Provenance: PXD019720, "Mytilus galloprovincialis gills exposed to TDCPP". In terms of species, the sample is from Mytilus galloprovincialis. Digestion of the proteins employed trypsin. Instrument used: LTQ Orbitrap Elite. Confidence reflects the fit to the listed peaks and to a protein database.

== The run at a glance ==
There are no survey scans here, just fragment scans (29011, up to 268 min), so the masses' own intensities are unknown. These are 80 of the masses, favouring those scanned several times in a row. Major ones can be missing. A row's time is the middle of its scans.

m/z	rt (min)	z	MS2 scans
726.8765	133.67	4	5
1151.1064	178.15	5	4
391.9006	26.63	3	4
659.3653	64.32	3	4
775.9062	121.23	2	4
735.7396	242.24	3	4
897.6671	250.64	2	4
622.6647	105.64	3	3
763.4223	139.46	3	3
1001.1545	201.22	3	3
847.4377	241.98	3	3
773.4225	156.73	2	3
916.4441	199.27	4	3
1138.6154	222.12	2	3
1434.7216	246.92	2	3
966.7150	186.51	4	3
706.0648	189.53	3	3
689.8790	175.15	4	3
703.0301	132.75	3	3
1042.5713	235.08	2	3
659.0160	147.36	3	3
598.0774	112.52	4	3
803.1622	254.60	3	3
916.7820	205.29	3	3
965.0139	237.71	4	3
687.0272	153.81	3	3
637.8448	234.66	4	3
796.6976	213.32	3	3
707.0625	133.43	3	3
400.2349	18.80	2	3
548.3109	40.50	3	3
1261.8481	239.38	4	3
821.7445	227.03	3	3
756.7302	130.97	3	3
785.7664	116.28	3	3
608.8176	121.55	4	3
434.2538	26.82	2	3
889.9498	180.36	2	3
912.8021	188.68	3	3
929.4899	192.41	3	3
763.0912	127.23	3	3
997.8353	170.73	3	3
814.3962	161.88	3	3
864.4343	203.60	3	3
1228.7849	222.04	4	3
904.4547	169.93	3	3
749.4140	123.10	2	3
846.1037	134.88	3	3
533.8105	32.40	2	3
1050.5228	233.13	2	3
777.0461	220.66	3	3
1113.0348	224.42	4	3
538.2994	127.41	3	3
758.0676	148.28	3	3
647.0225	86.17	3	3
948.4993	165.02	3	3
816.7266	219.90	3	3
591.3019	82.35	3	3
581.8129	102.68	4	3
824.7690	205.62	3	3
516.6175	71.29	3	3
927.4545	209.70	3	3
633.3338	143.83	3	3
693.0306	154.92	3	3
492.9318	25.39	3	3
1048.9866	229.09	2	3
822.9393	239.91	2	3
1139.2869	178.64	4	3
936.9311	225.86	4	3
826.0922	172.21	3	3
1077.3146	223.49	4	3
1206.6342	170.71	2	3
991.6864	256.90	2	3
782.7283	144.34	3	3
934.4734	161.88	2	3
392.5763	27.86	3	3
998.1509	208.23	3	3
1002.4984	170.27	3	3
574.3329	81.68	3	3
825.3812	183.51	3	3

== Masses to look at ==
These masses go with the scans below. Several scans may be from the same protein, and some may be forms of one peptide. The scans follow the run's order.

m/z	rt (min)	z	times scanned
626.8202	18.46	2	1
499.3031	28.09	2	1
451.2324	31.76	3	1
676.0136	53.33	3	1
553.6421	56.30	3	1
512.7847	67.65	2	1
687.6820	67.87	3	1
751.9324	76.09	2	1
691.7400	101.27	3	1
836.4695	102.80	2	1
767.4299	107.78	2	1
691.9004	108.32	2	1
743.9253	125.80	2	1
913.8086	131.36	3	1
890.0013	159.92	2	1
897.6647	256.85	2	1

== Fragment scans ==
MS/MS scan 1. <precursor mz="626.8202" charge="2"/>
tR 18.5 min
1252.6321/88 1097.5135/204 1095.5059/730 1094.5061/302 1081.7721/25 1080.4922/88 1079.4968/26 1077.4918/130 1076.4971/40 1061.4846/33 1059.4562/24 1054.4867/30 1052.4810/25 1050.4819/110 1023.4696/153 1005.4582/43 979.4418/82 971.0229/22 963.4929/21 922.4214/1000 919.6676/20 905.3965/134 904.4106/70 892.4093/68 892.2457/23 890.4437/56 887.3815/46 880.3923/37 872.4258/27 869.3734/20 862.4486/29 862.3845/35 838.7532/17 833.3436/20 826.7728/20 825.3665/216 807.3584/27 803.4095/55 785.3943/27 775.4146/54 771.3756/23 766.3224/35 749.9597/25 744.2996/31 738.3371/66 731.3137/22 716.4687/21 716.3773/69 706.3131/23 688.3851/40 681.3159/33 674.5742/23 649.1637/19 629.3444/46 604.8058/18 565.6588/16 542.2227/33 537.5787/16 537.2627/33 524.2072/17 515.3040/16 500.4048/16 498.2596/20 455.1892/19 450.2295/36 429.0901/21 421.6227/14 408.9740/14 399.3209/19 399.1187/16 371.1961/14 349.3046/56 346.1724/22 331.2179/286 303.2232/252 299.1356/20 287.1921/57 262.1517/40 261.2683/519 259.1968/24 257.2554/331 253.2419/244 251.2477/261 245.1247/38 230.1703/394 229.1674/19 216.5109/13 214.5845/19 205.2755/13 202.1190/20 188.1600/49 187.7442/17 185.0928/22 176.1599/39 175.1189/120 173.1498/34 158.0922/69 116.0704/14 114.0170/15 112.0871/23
Identified fragments:
175.12	y1
262.15	y2
450.23	y4
537.26	y5
681.32	y7
738.34	y8
825.37	y9
922.42	y10
331.22	b1
515.30	b3
629.34	b5
716.38	b6
803.41	b7
890.44	b8
158.09	y1-NH3
245.12	y2-NH3
346.17	y3-NH3
807.36	y9-H2O
904.41	y10-H2O
905.40	y10-NH3
785.39	b7-H2O
872.43	b8-H2O
303.22	a1
688.39	a6
775.41	a7
862.45	a8
1252.63	parent
299.14	PSGG internal
112.09	imm. R-NH3
230.17	cleaved tag
Candidates, best first:
1. (tmt)-TPSGGSSSTSR 0.99

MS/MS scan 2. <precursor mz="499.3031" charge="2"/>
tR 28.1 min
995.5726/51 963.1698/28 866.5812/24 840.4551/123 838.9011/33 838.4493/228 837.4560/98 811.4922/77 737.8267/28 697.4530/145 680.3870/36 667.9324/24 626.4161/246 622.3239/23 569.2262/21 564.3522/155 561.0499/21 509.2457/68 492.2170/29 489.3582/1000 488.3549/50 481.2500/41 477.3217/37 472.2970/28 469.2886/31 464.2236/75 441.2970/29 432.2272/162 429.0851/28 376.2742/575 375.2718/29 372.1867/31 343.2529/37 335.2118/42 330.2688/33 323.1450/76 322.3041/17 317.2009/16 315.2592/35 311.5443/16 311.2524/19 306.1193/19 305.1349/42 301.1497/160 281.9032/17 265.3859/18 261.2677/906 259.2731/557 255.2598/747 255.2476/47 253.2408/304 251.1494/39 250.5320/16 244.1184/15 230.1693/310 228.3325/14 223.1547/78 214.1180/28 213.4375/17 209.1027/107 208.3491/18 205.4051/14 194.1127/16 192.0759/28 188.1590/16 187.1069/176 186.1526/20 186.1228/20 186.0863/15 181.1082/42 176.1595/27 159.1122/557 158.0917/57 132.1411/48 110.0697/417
Identified fragments:
376.27	y1
489.36	y2
626.42	y3
697.45	y4
811.49	y5
187.11	b2
301.15	b3
372.19	b4
509.25	b5
622.32	b6
492.22	b5-NH3
159.11	a2
481.25	a5
323.15	NAH internal
110.07	imm. H
230.17	cleaved tag
Candidates, best first:
1. SVNAHLK(tmt) 0.95

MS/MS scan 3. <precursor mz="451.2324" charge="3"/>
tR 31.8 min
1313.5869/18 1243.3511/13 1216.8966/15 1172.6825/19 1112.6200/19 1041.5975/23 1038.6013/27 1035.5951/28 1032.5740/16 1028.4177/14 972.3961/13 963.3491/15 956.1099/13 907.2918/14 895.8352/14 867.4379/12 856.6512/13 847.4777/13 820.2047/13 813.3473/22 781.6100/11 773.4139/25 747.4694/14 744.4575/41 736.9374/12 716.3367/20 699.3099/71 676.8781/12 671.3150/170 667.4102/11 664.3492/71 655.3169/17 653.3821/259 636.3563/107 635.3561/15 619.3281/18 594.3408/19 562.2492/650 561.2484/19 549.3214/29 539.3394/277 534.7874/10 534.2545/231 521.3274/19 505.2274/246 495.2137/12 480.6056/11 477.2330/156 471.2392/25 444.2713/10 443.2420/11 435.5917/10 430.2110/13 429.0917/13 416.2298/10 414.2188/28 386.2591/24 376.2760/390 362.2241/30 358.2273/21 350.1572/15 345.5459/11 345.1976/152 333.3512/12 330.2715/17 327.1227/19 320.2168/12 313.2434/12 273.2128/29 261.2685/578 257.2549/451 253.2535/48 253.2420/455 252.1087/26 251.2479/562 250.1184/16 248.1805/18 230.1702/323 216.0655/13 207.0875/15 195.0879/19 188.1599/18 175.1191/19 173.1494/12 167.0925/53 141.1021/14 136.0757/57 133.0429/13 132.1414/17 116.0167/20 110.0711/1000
Identified fragments:
376.28	y1
539.34	y2
653.38	y3
345.20	b1
505.23	b2
562.25	b3
699.31	b4
350.16	b4(2+)
813.35	b5
521.33	y2-H2O
636.36	y3-NH3
773.41	y4-NH3
477.23	a2
534.25	a3
671.32	a4
167.09	GH-CO internal
195.09	GH internal
252.11	HN internal
110.07	imm. H
133.04	imm. C(cam)
136.08	imm. Y
230.17	cleaved tag
Candidates, best first:
1. (tmt)-DC(cam)GHNYK(tmt) 0.99

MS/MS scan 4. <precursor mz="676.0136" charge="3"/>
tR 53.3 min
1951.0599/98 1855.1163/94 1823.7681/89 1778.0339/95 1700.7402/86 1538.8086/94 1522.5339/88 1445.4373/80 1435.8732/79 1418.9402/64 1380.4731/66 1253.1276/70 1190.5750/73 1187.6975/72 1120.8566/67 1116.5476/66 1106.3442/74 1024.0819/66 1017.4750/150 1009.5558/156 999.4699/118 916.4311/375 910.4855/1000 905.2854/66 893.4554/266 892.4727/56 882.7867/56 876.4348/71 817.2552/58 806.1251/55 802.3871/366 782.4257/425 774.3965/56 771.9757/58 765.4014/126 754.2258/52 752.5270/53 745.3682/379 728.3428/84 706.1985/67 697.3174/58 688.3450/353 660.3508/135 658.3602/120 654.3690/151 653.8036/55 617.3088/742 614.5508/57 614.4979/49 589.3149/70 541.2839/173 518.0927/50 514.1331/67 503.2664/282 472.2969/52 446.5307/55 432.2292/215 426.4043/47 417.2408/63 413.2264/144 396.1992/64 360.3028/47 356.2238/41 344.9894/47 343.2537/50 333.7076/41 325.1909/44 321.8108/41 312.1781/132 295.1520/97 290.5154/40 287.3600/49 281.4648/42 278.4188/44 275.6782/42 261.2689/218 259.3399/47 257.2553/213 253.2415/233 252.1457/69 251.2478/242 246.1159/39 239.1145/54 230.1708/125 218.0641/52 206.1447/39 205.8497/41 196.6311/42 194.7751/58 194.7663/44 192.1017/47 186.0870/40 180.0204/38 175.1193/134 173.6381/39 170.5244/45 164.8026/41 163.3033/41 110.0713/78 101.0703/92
Identified fragments:
175.12	y1
312.18	y2
413.23	y3
541.28	y4
654.37	y5
782.43	y6
910.49	y7
1009.56	y8
432.23	b2
503.27	b3
617.31	b4
688.35	b5
745.37	b6
802.39	b7
916.43	b8
1017.48	b9
1116.55	b10
295.15	y2-NH3
396.20	y3-NH3
765.40	y6-NH3
892.47	y7-H2O
893.46	y7-NH3
728.34	b6-NH3
999.47	b9-H2O
589.31	a4
660.35	a5
774.40	a7
186.09	AN internal
239.11	TH internal
101.07	imm. Q
110.07	imm. H
230.17	cleaved tag
Candidates, best first:
1. (tmt)-SDANAGGNTVQQIQTHR 0.99

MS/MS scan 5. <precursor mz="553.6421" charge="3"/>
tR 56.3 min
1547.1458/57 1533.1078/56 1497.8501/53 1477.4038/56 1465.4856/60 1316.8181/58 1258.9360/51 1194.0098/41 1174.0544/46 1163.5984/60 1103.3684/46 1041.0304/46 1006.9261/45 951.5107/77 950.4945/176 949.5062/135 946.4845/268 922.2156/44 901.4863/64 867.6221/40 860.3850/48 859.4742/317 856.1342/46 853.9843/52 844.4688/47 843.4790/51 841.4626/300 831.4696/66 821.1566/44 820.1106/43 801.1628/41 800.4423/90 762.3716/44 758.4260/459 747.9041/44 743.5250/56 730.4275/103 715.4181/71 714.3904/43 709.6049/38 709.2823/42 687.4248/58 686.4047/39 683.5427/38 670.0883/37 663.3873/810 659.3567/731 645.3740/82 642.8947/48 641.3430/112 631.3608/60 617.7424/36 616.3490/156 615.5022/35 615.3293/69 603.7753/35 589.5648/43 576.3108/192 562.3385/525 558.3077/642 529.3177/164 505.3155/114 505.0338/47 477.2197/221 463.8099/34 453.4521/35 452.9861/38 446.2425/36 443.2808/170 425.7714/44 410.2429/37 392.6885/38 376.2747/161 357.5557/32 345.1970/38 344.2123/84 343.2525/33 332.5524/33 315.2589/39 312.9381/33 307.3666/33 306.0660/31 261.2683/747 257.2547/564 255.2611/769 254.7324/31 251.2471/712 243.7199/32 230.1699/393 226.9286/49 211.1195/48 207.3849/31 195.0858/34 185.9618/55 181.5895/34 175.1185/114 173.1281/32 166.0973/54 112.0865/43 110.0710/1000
Identified fragments:
376.27	y1
505.32	y2
562.34	y3
663.39	y4
800.44	y5
901.49	y6
344.21	b1
443.28	b2
558.31	b3
659.36	b4
758.43	b5
859.47	b6
645.37	y4-H2O
641.34	b4-H2O
841.46	b6-H2O
631.36	a4
730.43	a5
110.07	imm. H
230.17	cleaved tag
Candidates, best first:
1. (tmt)-NVDTVTHTGEK(tmt) 0.99

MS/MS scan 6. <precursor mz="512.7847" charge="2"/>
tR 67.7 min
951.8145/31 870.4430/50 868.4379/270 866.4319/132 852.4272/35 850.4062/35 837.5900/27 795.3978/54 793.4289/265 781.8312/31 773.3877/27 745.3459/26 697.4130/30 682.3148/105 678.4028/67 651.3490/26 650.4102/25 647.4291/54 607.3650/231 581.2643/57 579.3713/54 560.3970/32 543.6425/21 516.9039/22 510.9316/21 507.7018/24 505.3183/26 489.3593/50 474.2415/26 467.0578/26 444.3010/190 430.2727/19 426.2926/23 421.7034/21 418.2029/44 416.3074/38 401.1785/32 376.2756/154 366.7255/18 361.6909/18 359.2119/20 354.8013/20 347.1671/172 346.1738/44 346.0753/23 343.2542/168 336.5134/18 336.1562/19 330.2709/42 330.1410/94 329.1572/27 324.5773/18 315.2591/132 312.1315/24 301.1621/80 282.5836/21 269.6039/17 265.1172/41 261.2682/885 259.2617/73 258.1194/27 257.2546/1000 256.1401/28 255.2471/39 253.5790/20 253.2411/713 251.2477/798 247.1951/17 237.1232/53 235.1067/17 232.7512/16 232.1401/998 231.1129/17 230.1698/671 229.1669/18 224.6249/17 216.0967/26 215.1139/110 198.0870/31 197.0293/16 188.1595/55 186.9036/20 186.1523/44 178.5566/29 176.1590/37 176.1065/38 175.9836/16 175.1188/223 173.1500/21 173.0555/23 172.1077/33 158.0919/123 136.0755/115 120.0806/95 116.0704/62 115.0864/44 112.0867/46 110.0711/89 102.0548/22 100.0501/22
Identified fragments:
175.12	y1
232.14	y2
347.17	y3
418.20	y4
581.26	y5
682.31	y6
343.25	b1
444.30	b2
607.37	b3
678.40	b4
793.43	b5
158.09	y1-NH3
215.11	y2-NH3
329.16	y3-H2O
330.14	y3-NH3
401.18	y4-NH3
426.29	b2-H2O
315.26	a1
416.31	a2
579.37	a3
650.41	a4
336.16	TYA internal
112.09	imm. R-NH3
136.08	imm. Y
230.17	cleaved tag
Candidates, best first:
1. (tmt)-LTYAN(deam)GR 0.99

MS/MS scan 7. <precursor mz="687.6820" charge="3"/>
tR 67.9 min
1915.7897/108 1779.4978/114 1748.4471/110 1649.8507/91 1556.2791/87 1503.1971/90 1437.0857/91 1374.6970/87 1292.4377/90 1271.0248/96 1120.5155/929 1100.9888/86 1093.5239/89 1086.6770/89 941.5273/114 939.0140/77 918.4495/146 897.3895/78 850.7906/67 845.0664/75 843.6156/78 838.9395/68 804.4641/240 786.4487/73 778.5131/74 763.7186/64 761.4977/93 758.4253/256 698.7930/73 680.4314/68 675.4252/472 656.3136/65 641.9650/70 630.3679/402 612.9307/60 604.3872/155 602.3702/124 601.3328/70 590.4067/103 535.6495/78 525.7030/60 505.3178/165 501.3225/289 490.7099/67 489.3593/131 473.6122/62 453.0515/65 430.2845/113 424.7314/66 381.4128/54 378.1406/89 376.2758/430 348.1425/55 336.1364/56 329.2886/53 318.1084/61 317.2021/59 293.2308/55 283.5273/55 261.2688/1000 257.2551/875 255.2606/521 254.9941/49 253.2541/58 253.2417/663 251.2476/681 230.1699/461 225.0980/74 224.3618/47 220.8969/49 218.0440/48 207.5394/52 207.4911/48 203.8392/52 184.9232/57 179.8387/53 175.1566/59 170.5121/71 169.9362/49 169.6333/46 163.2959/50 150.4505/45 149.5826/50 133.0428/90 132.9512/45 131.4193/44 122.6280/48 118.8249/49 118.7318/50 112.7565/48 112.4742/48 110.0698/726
Identified fragments:
376.28	y1
505.32	y2
604.39	y3
675.43	y4
804.46	y5
941.53	y6
317.20	b1
430.28	b2
501.32	b3
630.37	b4
758.43	b5
918.45	b6
1120.52	b8
786.45	y5-H2O
602.37	a4
110.07	imm. H
133.04	imm. C(cam)
230.17	cleaved tag
Candidates, best first:
1. (tmt)-SLAEQC(cam)SDHEAVEK(tmt) 0.99

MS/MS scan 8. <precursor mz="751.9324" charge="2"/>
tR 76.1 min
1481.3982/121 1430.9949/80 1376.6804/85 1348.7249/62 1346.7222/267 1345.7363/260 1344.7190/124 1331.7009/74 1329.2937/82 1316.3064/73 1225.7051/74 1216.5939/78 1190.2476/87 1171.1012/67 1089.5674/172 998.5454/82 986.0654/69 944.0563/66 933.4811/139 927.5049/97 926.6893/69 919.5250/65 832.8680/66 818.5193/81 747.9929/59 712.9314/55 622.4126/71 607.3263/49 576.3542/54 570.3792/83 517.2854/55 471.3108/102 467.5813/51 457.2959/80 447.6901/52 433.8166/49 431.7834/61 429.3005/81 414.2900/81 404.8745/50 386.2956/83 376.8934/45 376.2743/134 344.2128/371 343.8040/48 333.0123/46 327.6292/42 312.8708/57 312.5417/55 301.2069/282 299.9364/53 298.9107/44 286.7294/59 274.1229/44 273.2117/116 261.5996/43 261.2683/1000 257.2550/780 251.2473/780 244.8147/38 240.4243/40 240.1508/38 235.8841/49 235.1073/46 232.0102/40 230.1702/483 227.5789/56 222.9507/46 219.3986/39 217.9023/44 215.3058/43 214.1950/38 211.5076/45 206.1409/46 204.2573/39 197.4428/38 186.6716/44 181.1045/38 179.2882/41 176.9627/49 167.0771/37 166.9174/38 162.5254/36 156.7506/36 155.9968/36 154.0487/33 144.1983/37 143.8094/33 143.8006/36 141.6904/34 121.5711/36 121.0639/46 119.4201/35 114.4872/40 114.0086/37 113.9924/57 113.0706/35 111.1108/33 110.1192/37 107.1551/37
Identified fragments:
376.27	y1
576.35	y3
933.48	y6
1089.57	y8
301.21	b1
414.29	b2
471.31	b3
570.38	b4
927.50	b7
998.55	b8
273.21	a1
386.30	a2
230.17	cleaved tag
Candidates, best first:
1. (tmt)-AIGVNNEAEK(tmt) 0.90

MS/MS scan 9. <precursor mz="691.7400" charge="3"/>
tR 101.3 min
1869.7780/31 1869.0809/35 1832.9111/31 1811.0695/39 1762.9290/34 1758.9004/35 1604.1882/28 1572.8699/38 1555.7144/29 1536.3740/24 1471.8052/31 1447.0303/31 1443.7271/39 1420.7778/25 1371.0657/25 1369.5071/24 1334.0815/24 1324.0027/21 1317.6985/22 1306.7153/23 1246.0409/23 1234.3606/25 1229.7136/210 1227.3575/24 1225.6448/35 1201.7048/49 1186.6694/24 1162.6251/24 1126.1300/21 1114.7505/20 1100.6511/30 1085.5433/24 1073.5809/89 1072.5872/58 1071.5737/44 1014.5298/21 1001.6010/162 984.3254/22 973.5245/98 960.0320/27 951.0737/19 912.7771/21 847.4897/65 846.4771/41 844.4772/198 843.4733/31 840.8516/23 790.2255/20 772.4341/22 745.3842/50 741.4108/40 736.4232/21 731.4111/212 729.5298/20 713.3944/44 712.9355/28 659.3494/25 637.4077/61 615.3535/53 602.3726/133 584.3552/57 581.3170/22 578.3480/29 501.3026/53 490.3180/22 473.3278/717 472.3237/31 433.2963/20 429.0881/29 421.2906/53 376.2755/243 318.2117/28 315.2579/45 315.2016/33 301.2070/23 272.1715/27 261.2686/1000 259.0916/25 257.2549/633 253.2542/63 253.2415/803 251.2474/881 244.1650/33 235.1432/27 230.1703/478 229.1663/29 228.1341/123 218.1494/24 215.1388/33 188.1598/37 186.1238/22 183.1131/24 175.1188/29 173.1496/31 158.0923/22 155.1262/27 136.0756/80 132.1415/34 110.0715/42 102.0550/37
Identified fragments:
376.28	y1
473.33	y2
602.37	y3
731.41	y4
301.21	b1
1001.60	b5
501.30	b5(2+)
1229.71	b7
615.35	b7(2+)
736.42	b9(2+)
584.36	y3-H2O
713.39	y4-H2O
729.53	a3
102.06	imm. E
230.17	cleaved tag
Candidates, best first:
1. (tmt)-AK(tmt)VEDVEIEEPK(tmt) 0.99

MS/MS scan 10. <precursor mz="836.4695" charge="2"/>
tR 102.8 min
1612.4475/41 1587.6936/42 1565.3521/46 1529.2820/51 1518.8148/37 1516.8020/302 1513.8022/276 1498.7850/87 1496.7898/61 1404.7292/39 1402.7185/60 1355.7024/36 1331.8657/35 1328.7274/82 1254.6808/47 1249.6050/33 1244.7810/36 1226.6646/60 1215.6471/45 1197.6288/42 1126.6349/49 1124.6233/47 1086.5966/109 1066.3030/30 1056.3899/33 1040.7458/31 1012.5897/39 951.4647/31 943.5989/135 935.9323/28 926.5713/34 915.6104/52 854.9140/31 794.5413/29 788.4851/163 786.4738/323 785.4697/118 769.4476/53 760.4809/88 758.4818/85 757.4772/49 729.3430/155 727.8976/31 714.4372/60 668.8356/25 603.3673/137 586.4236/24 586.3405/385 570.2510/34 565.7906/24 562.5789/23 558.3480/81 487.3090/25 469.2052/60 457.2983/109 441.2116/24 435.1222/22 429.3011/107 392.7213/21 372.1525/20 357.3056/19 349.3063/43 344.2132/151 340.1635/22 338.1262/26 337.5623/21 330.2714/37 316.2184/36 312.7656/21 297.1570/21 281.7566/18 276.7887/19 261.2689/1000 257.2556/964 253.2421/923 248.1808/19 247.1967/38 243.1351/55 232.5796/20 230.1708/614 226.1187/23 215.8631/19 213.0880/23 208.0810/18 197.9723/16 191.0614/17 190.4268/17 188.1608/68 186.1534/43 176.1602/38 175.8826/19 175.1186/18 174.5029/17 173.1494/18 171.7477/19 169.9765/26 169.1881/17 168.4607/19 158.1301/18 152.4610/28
Identified fragments:
729.34	y7
1086.60	y8
1215.65	y9
1328.73	y10
344.21	b1
457.30	b2
586.34	b3
943.60	b4
243.14	y2-H2O
1197.63	y9-H2O
926.57	b4-NH3
316.22	a1
429.30	a2
558.35	a3
230.17	cleaved tag
Candidates, best first:
1. (tmt)-NLEK(tmt)PAGNEEL 0.90

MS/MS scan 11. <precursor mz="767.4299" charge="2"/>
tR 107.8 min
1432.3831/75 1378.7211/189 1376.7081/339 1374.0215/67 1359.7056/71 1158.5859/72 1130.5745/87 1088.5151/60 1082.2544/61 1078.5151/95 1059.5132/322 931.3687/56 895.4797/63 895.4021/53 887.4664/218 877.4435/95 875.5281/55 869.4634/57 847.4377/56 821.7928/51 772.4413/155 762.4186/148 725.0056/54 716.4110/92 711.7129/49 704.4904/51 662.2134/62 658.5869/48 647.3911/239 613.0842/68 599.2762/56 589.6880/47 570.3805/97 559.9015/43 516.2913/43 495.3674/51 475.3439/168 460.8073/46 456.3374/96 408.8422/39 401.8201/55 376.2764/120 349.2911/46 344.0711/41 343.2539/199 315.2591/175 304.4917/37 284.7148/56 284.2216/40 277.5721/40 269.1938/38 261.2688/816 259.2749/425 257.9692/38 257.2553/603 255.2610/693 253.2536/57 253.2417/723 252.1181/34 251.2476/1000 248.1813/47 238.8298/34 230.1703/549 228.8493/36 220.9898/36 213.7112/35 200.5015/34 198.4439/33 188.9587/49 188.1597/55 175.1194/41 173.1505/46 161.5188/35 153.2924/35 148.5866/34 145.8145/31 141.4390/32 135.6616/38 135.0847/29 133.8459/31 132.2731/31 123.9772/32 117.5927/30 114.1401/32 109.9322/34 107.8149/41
Identified fragments:
376.28	y1
475.34	y2
647.39	y4
762.42	y5
877.44	y6
1078.52	y8
343.25	b1
456.34	b2
570.38	b3
772.44	b5
887.47	b6
1059.51	b8
1158.59	b9
869.46	b6-H2O
315.26	a1
230.17	cleaved tag
Candidates, best first:
1. (tmt)-LLNSDN(deam)GDVK(tmt) 0.99

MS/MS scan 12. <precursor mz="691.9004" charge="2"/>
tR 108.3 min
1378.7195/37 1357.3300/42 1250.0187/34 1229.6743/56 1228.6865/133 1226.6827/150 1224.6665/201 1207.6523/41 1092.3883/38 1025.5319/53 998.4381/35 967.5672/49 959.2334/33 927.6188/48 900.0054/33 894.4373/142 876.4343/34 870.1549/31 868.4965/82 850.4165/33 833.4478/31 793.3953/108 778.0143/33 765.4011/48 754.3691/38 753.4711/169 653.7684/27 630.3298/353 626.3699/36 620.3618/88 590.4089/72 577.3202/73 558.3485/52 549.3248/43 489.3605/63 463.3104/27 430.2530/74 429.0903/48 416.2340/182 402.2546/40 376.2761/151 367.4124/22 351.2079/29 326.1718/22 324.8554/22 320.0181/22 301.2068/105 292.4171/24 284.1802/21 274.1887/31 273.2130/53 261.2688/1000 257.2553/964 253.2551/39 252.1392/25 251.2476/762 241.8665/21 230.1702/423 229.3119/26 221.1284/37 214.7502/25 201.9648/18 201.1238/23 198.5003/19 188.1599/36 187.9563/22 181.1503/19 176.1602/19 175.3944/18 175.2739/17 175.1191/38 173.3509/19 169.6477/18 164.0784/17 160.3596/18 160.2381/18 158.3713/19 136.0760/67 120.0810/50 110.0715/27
Identified fragments:
376.28	y1
489.36	y2
590.41	y3
753.47	y4
868.50	y5
967.57	y6
301.21	b1
416.23	b2
630.33	b4
793.40	b5
894.44	b6
876.43	b6-H2O
273.21	a1
765.40	a5
136.08	imm. Y
230.17	cleaved tag
Candidates, best first:
1. (tmt)-AN(deam)VDYTLK(tmt) 0.99

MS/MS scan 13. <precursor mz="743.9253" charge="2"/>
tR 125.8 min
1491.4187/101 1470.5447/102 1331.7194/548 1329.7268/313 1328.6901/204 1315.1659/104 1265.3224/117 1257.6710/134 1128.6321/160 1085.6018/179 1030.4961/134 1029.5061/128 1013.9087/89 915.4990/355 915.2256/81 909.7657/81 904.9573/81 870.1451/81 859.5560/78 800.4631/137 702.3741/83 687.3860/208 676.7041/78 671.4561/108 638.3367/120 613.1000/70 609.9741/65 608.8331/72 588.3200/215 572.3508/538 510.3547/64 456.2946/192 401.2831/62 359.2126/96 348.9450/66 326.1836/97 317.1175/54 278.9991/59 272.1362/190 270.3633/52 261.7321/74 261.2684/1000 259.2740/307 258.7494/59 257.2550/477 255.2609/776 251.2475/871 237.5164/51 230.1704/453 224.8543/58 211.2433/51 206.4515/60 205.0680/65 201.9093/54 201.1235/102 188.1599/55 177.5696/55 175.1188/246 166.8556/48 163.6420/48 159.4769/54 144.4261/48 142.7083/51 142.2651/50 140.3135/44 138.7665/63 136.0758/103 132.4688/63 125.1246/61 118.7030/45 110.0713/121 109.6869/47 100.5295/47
Identified fragments:
175.12	y1
572.35	y5
1128.63	y11
359.21	b1
588.32	b4
687.39	b5
800.46	b6
915.50	b7
1085.60	b9
272.14	y2-NH3
230.17	cleaved tag
Candidates, best first:
1. (tmt)-EGATVIDIGINR 0.99

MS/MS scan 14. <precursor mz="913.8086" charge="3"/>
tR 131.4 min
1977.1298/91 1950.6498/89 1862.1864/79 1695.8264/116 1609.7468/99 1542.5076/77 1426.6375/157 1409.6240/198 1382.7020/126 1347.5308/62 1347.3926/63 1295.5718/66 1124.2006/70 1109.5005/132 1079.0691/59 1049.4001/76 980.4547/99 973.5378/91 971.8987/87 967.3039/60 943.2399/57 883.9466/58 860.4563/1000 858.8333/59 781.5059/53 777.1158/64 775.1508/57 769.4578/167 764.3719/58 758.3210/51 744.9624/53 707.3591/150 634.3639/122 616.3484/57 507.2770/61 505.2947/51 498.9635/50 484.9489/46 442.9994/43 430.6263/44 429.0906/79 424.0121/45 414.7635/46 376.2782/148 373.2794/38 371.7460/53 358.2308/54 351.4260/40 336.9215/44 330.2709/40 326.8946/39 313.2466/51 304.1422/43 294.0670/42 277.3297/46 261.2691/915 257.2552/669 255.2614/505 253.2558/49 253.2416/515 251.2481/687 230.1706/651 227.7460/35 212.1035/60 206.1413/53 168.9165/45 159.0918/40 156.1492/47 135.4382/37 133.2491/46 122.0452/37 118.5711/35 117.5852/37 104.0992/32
Identified fragments:
376.28	y1
634.36	y3
860.46	y5
973.54	y6
358.23	b2
505.29	b3
707.36	b5
764.37	b6
980.45	b8
1109.50	b9
1295.57	b10
1409.62	b11
883.95	b12(2+)
616.35	y3-H2O
159.09	imm. W
230.17	cleaved tag
Candidates, best first:
1. (tmt)-GAFSDGSEEWNK(tmt)IPEEEK(tmt) 0.99

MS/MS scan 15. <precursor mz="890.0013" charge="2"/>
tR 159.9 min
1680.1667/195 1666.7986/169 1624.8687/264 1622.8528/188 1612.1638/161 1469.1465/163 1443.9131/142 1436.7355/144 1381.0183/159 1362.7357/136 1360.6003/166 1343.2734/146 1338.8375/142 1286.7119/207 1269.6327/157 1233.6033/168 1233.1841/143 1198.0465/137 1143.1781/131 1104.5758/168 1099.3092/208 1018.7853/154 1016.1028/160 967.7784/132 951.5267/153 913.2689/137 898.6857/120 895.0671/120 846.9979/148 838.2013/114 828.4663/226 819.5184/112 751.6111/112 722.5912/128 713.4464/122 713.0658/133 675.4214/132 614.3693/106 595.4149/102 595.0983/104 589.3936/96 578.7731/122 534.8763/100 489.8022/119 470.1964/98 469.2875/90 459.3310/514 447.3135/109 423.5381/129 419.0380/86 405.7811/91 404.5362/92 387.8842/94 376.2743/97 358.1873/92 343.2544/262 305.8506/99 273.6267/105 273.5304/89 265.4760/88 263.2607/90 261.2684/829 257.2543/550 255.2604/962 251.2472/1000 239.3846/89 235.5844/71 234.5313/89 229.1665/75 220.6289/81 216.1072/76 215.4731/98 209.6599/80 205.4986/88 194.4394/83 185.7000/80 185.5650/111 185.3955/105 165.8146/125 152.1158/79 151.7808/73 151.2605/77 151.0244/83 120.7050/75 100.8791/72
Identified fragments:
376.27	y1
447.31	y2
675.42	y4
951.53	y6
1436.74	y11
343.25	b1
614.37	b4
713.45	b5
828.47	b6
1104.58	b8
1233.60	b9
Candidates, best first:
1. (tmt)-LVGDVDFEEVAK(tmt) 0.90

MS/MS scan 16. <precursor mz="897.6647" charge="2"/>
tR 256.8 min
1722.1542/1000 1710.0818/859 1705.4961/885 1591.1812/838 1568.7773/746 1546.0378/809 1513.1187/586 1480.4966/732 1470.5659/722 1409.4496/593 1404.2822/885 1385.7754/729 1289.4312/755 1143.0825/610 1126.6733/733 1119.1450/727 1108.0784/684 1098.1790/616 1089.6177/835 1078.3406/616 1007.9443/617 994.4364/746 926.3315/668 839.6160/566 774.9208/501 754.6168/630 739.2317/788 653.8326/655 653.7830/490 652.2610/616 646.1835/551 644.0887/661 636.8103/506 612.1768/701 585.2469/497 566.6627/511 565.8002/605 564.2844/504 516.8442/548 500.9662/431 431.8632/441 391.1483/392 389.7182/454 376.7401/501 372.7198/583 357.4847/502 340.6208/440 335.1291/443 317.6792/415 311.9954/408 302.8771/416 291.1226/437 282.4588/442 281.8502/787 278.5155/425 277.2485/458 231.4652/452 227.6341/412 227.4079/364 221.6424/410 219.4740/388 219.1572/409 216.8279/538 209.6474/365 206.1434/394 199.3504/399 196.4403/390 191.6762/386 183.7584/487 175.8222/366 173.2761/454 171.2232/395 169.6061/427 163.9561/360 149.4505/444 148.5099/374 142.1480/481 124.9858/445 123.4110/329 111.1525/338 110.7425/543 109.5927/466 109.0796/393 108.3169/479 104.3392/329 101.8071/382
Identified fragments: -
Candidates, best first: none found

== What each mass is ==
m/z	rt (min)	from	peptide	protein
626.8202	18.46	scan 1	(tmt)-TPSGGSSSTSR	Calpain-5 (A0A8B6C5I5)
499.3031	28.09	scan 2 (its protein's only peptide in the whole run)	SVNAHLK(tmt)	Histone H1/5 (A0A8B6HL96) (rests on one peptide)
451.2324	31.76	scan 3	(tmt)-DC(cam)GHNYK(tmt)	UBC core domain-containing protein (A0A8B6EK71)
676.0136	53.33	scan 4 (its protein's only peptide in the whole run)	(tmt)-SDANAGGNTVQQIQTHR	Uncharacterized protein (A0A8B6EY31) (rests on one peptide)
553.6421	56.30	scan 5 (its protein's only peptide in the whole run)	(tmt)-NVDTVTHTGEK(tmt)	NADH dehydrogenase (Ubiquinone) Fe-S protein 6 (A0A8B6BV15) (rests on one peptide)
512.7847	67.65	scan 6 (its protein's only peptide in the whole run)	(tmt)-LTYAN(deam)GR	Glutathione S-transferase (A0A8B6E267) (rests on one peptide)
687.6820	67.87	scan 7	(tmt)-SLAEQC(cam)SDHEAVEK(tmt)	Stalled ribosome sensor GCN1-like N-terminal domain-containing protein (A0A8B6DES8)
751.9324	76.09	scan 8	(tmt)-AIGVNNEAEK(tmt)	a variant or close relative of Calpain-5 (A0A8B6C5I5)
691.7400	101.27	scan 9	(tmt)-AK(tmt)VEDVEIEEPK(tmt)	UBC core domain-containing protein (A0A8B6EK71)
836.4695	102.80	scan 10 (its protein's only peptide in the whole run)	(tmt)-NLEK(tmt)PAGNEEL	Thioredoxin domain-containing protein 12 (A0A8B6BXD2) (rests on one peptide)
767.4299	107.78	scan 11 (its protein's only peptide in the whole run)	(tmt)-LLNSDN(deam)GDVK(tmt)	EDR1/CTR1/ARMC3-like peptidase-like domain-containing protein (A0A8B6FWK6) (rests on one peptide)
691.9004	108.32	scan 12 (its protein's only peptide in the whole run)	(tmt)-AN(deam)VDYTLK(tmt)	EF-hand domain-containing protein (A0A8B6EQ50) (rests on one peptide)
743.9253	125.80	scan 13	(tmt)-EGATVIDIGINR	methenyltetrahydrofolate cyclohydrolase (A0A8B6ES68)
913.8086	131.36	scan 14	(tmt)-GAFSDGSEEWNK(tmt)IPEEEK(tmt)	Calpain-5 (A0A8B6C5I5)
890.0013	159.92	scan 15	(tmt)-LVGDVDFEEVAK(tmt)	methenyltetrahydrofolate cyclohydrolase (A0A8B6ES68)
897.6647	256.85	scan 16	unlabelled	-

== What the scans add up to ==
- Scans 1, 8 and 14: 3 peptides of Calpain-5 (MGAL_10B035565, A0A8B6C5I5) or of its close relatives.
- Scans 3 and 9: 2 peptides of UBC core domain-containing protein (MGAL_10B037495, A0A8B6EK71). These scans cover residues 162-168 and 629-640 of its 703 residues.
- Scans 13 and 15: 2 peptides of methenyltetrahydrofolate cyclohydrolase (MGAL_10B068660, A0A8B6ES68). These scans cover residues 268-279 and 290-301 of its 336 residues.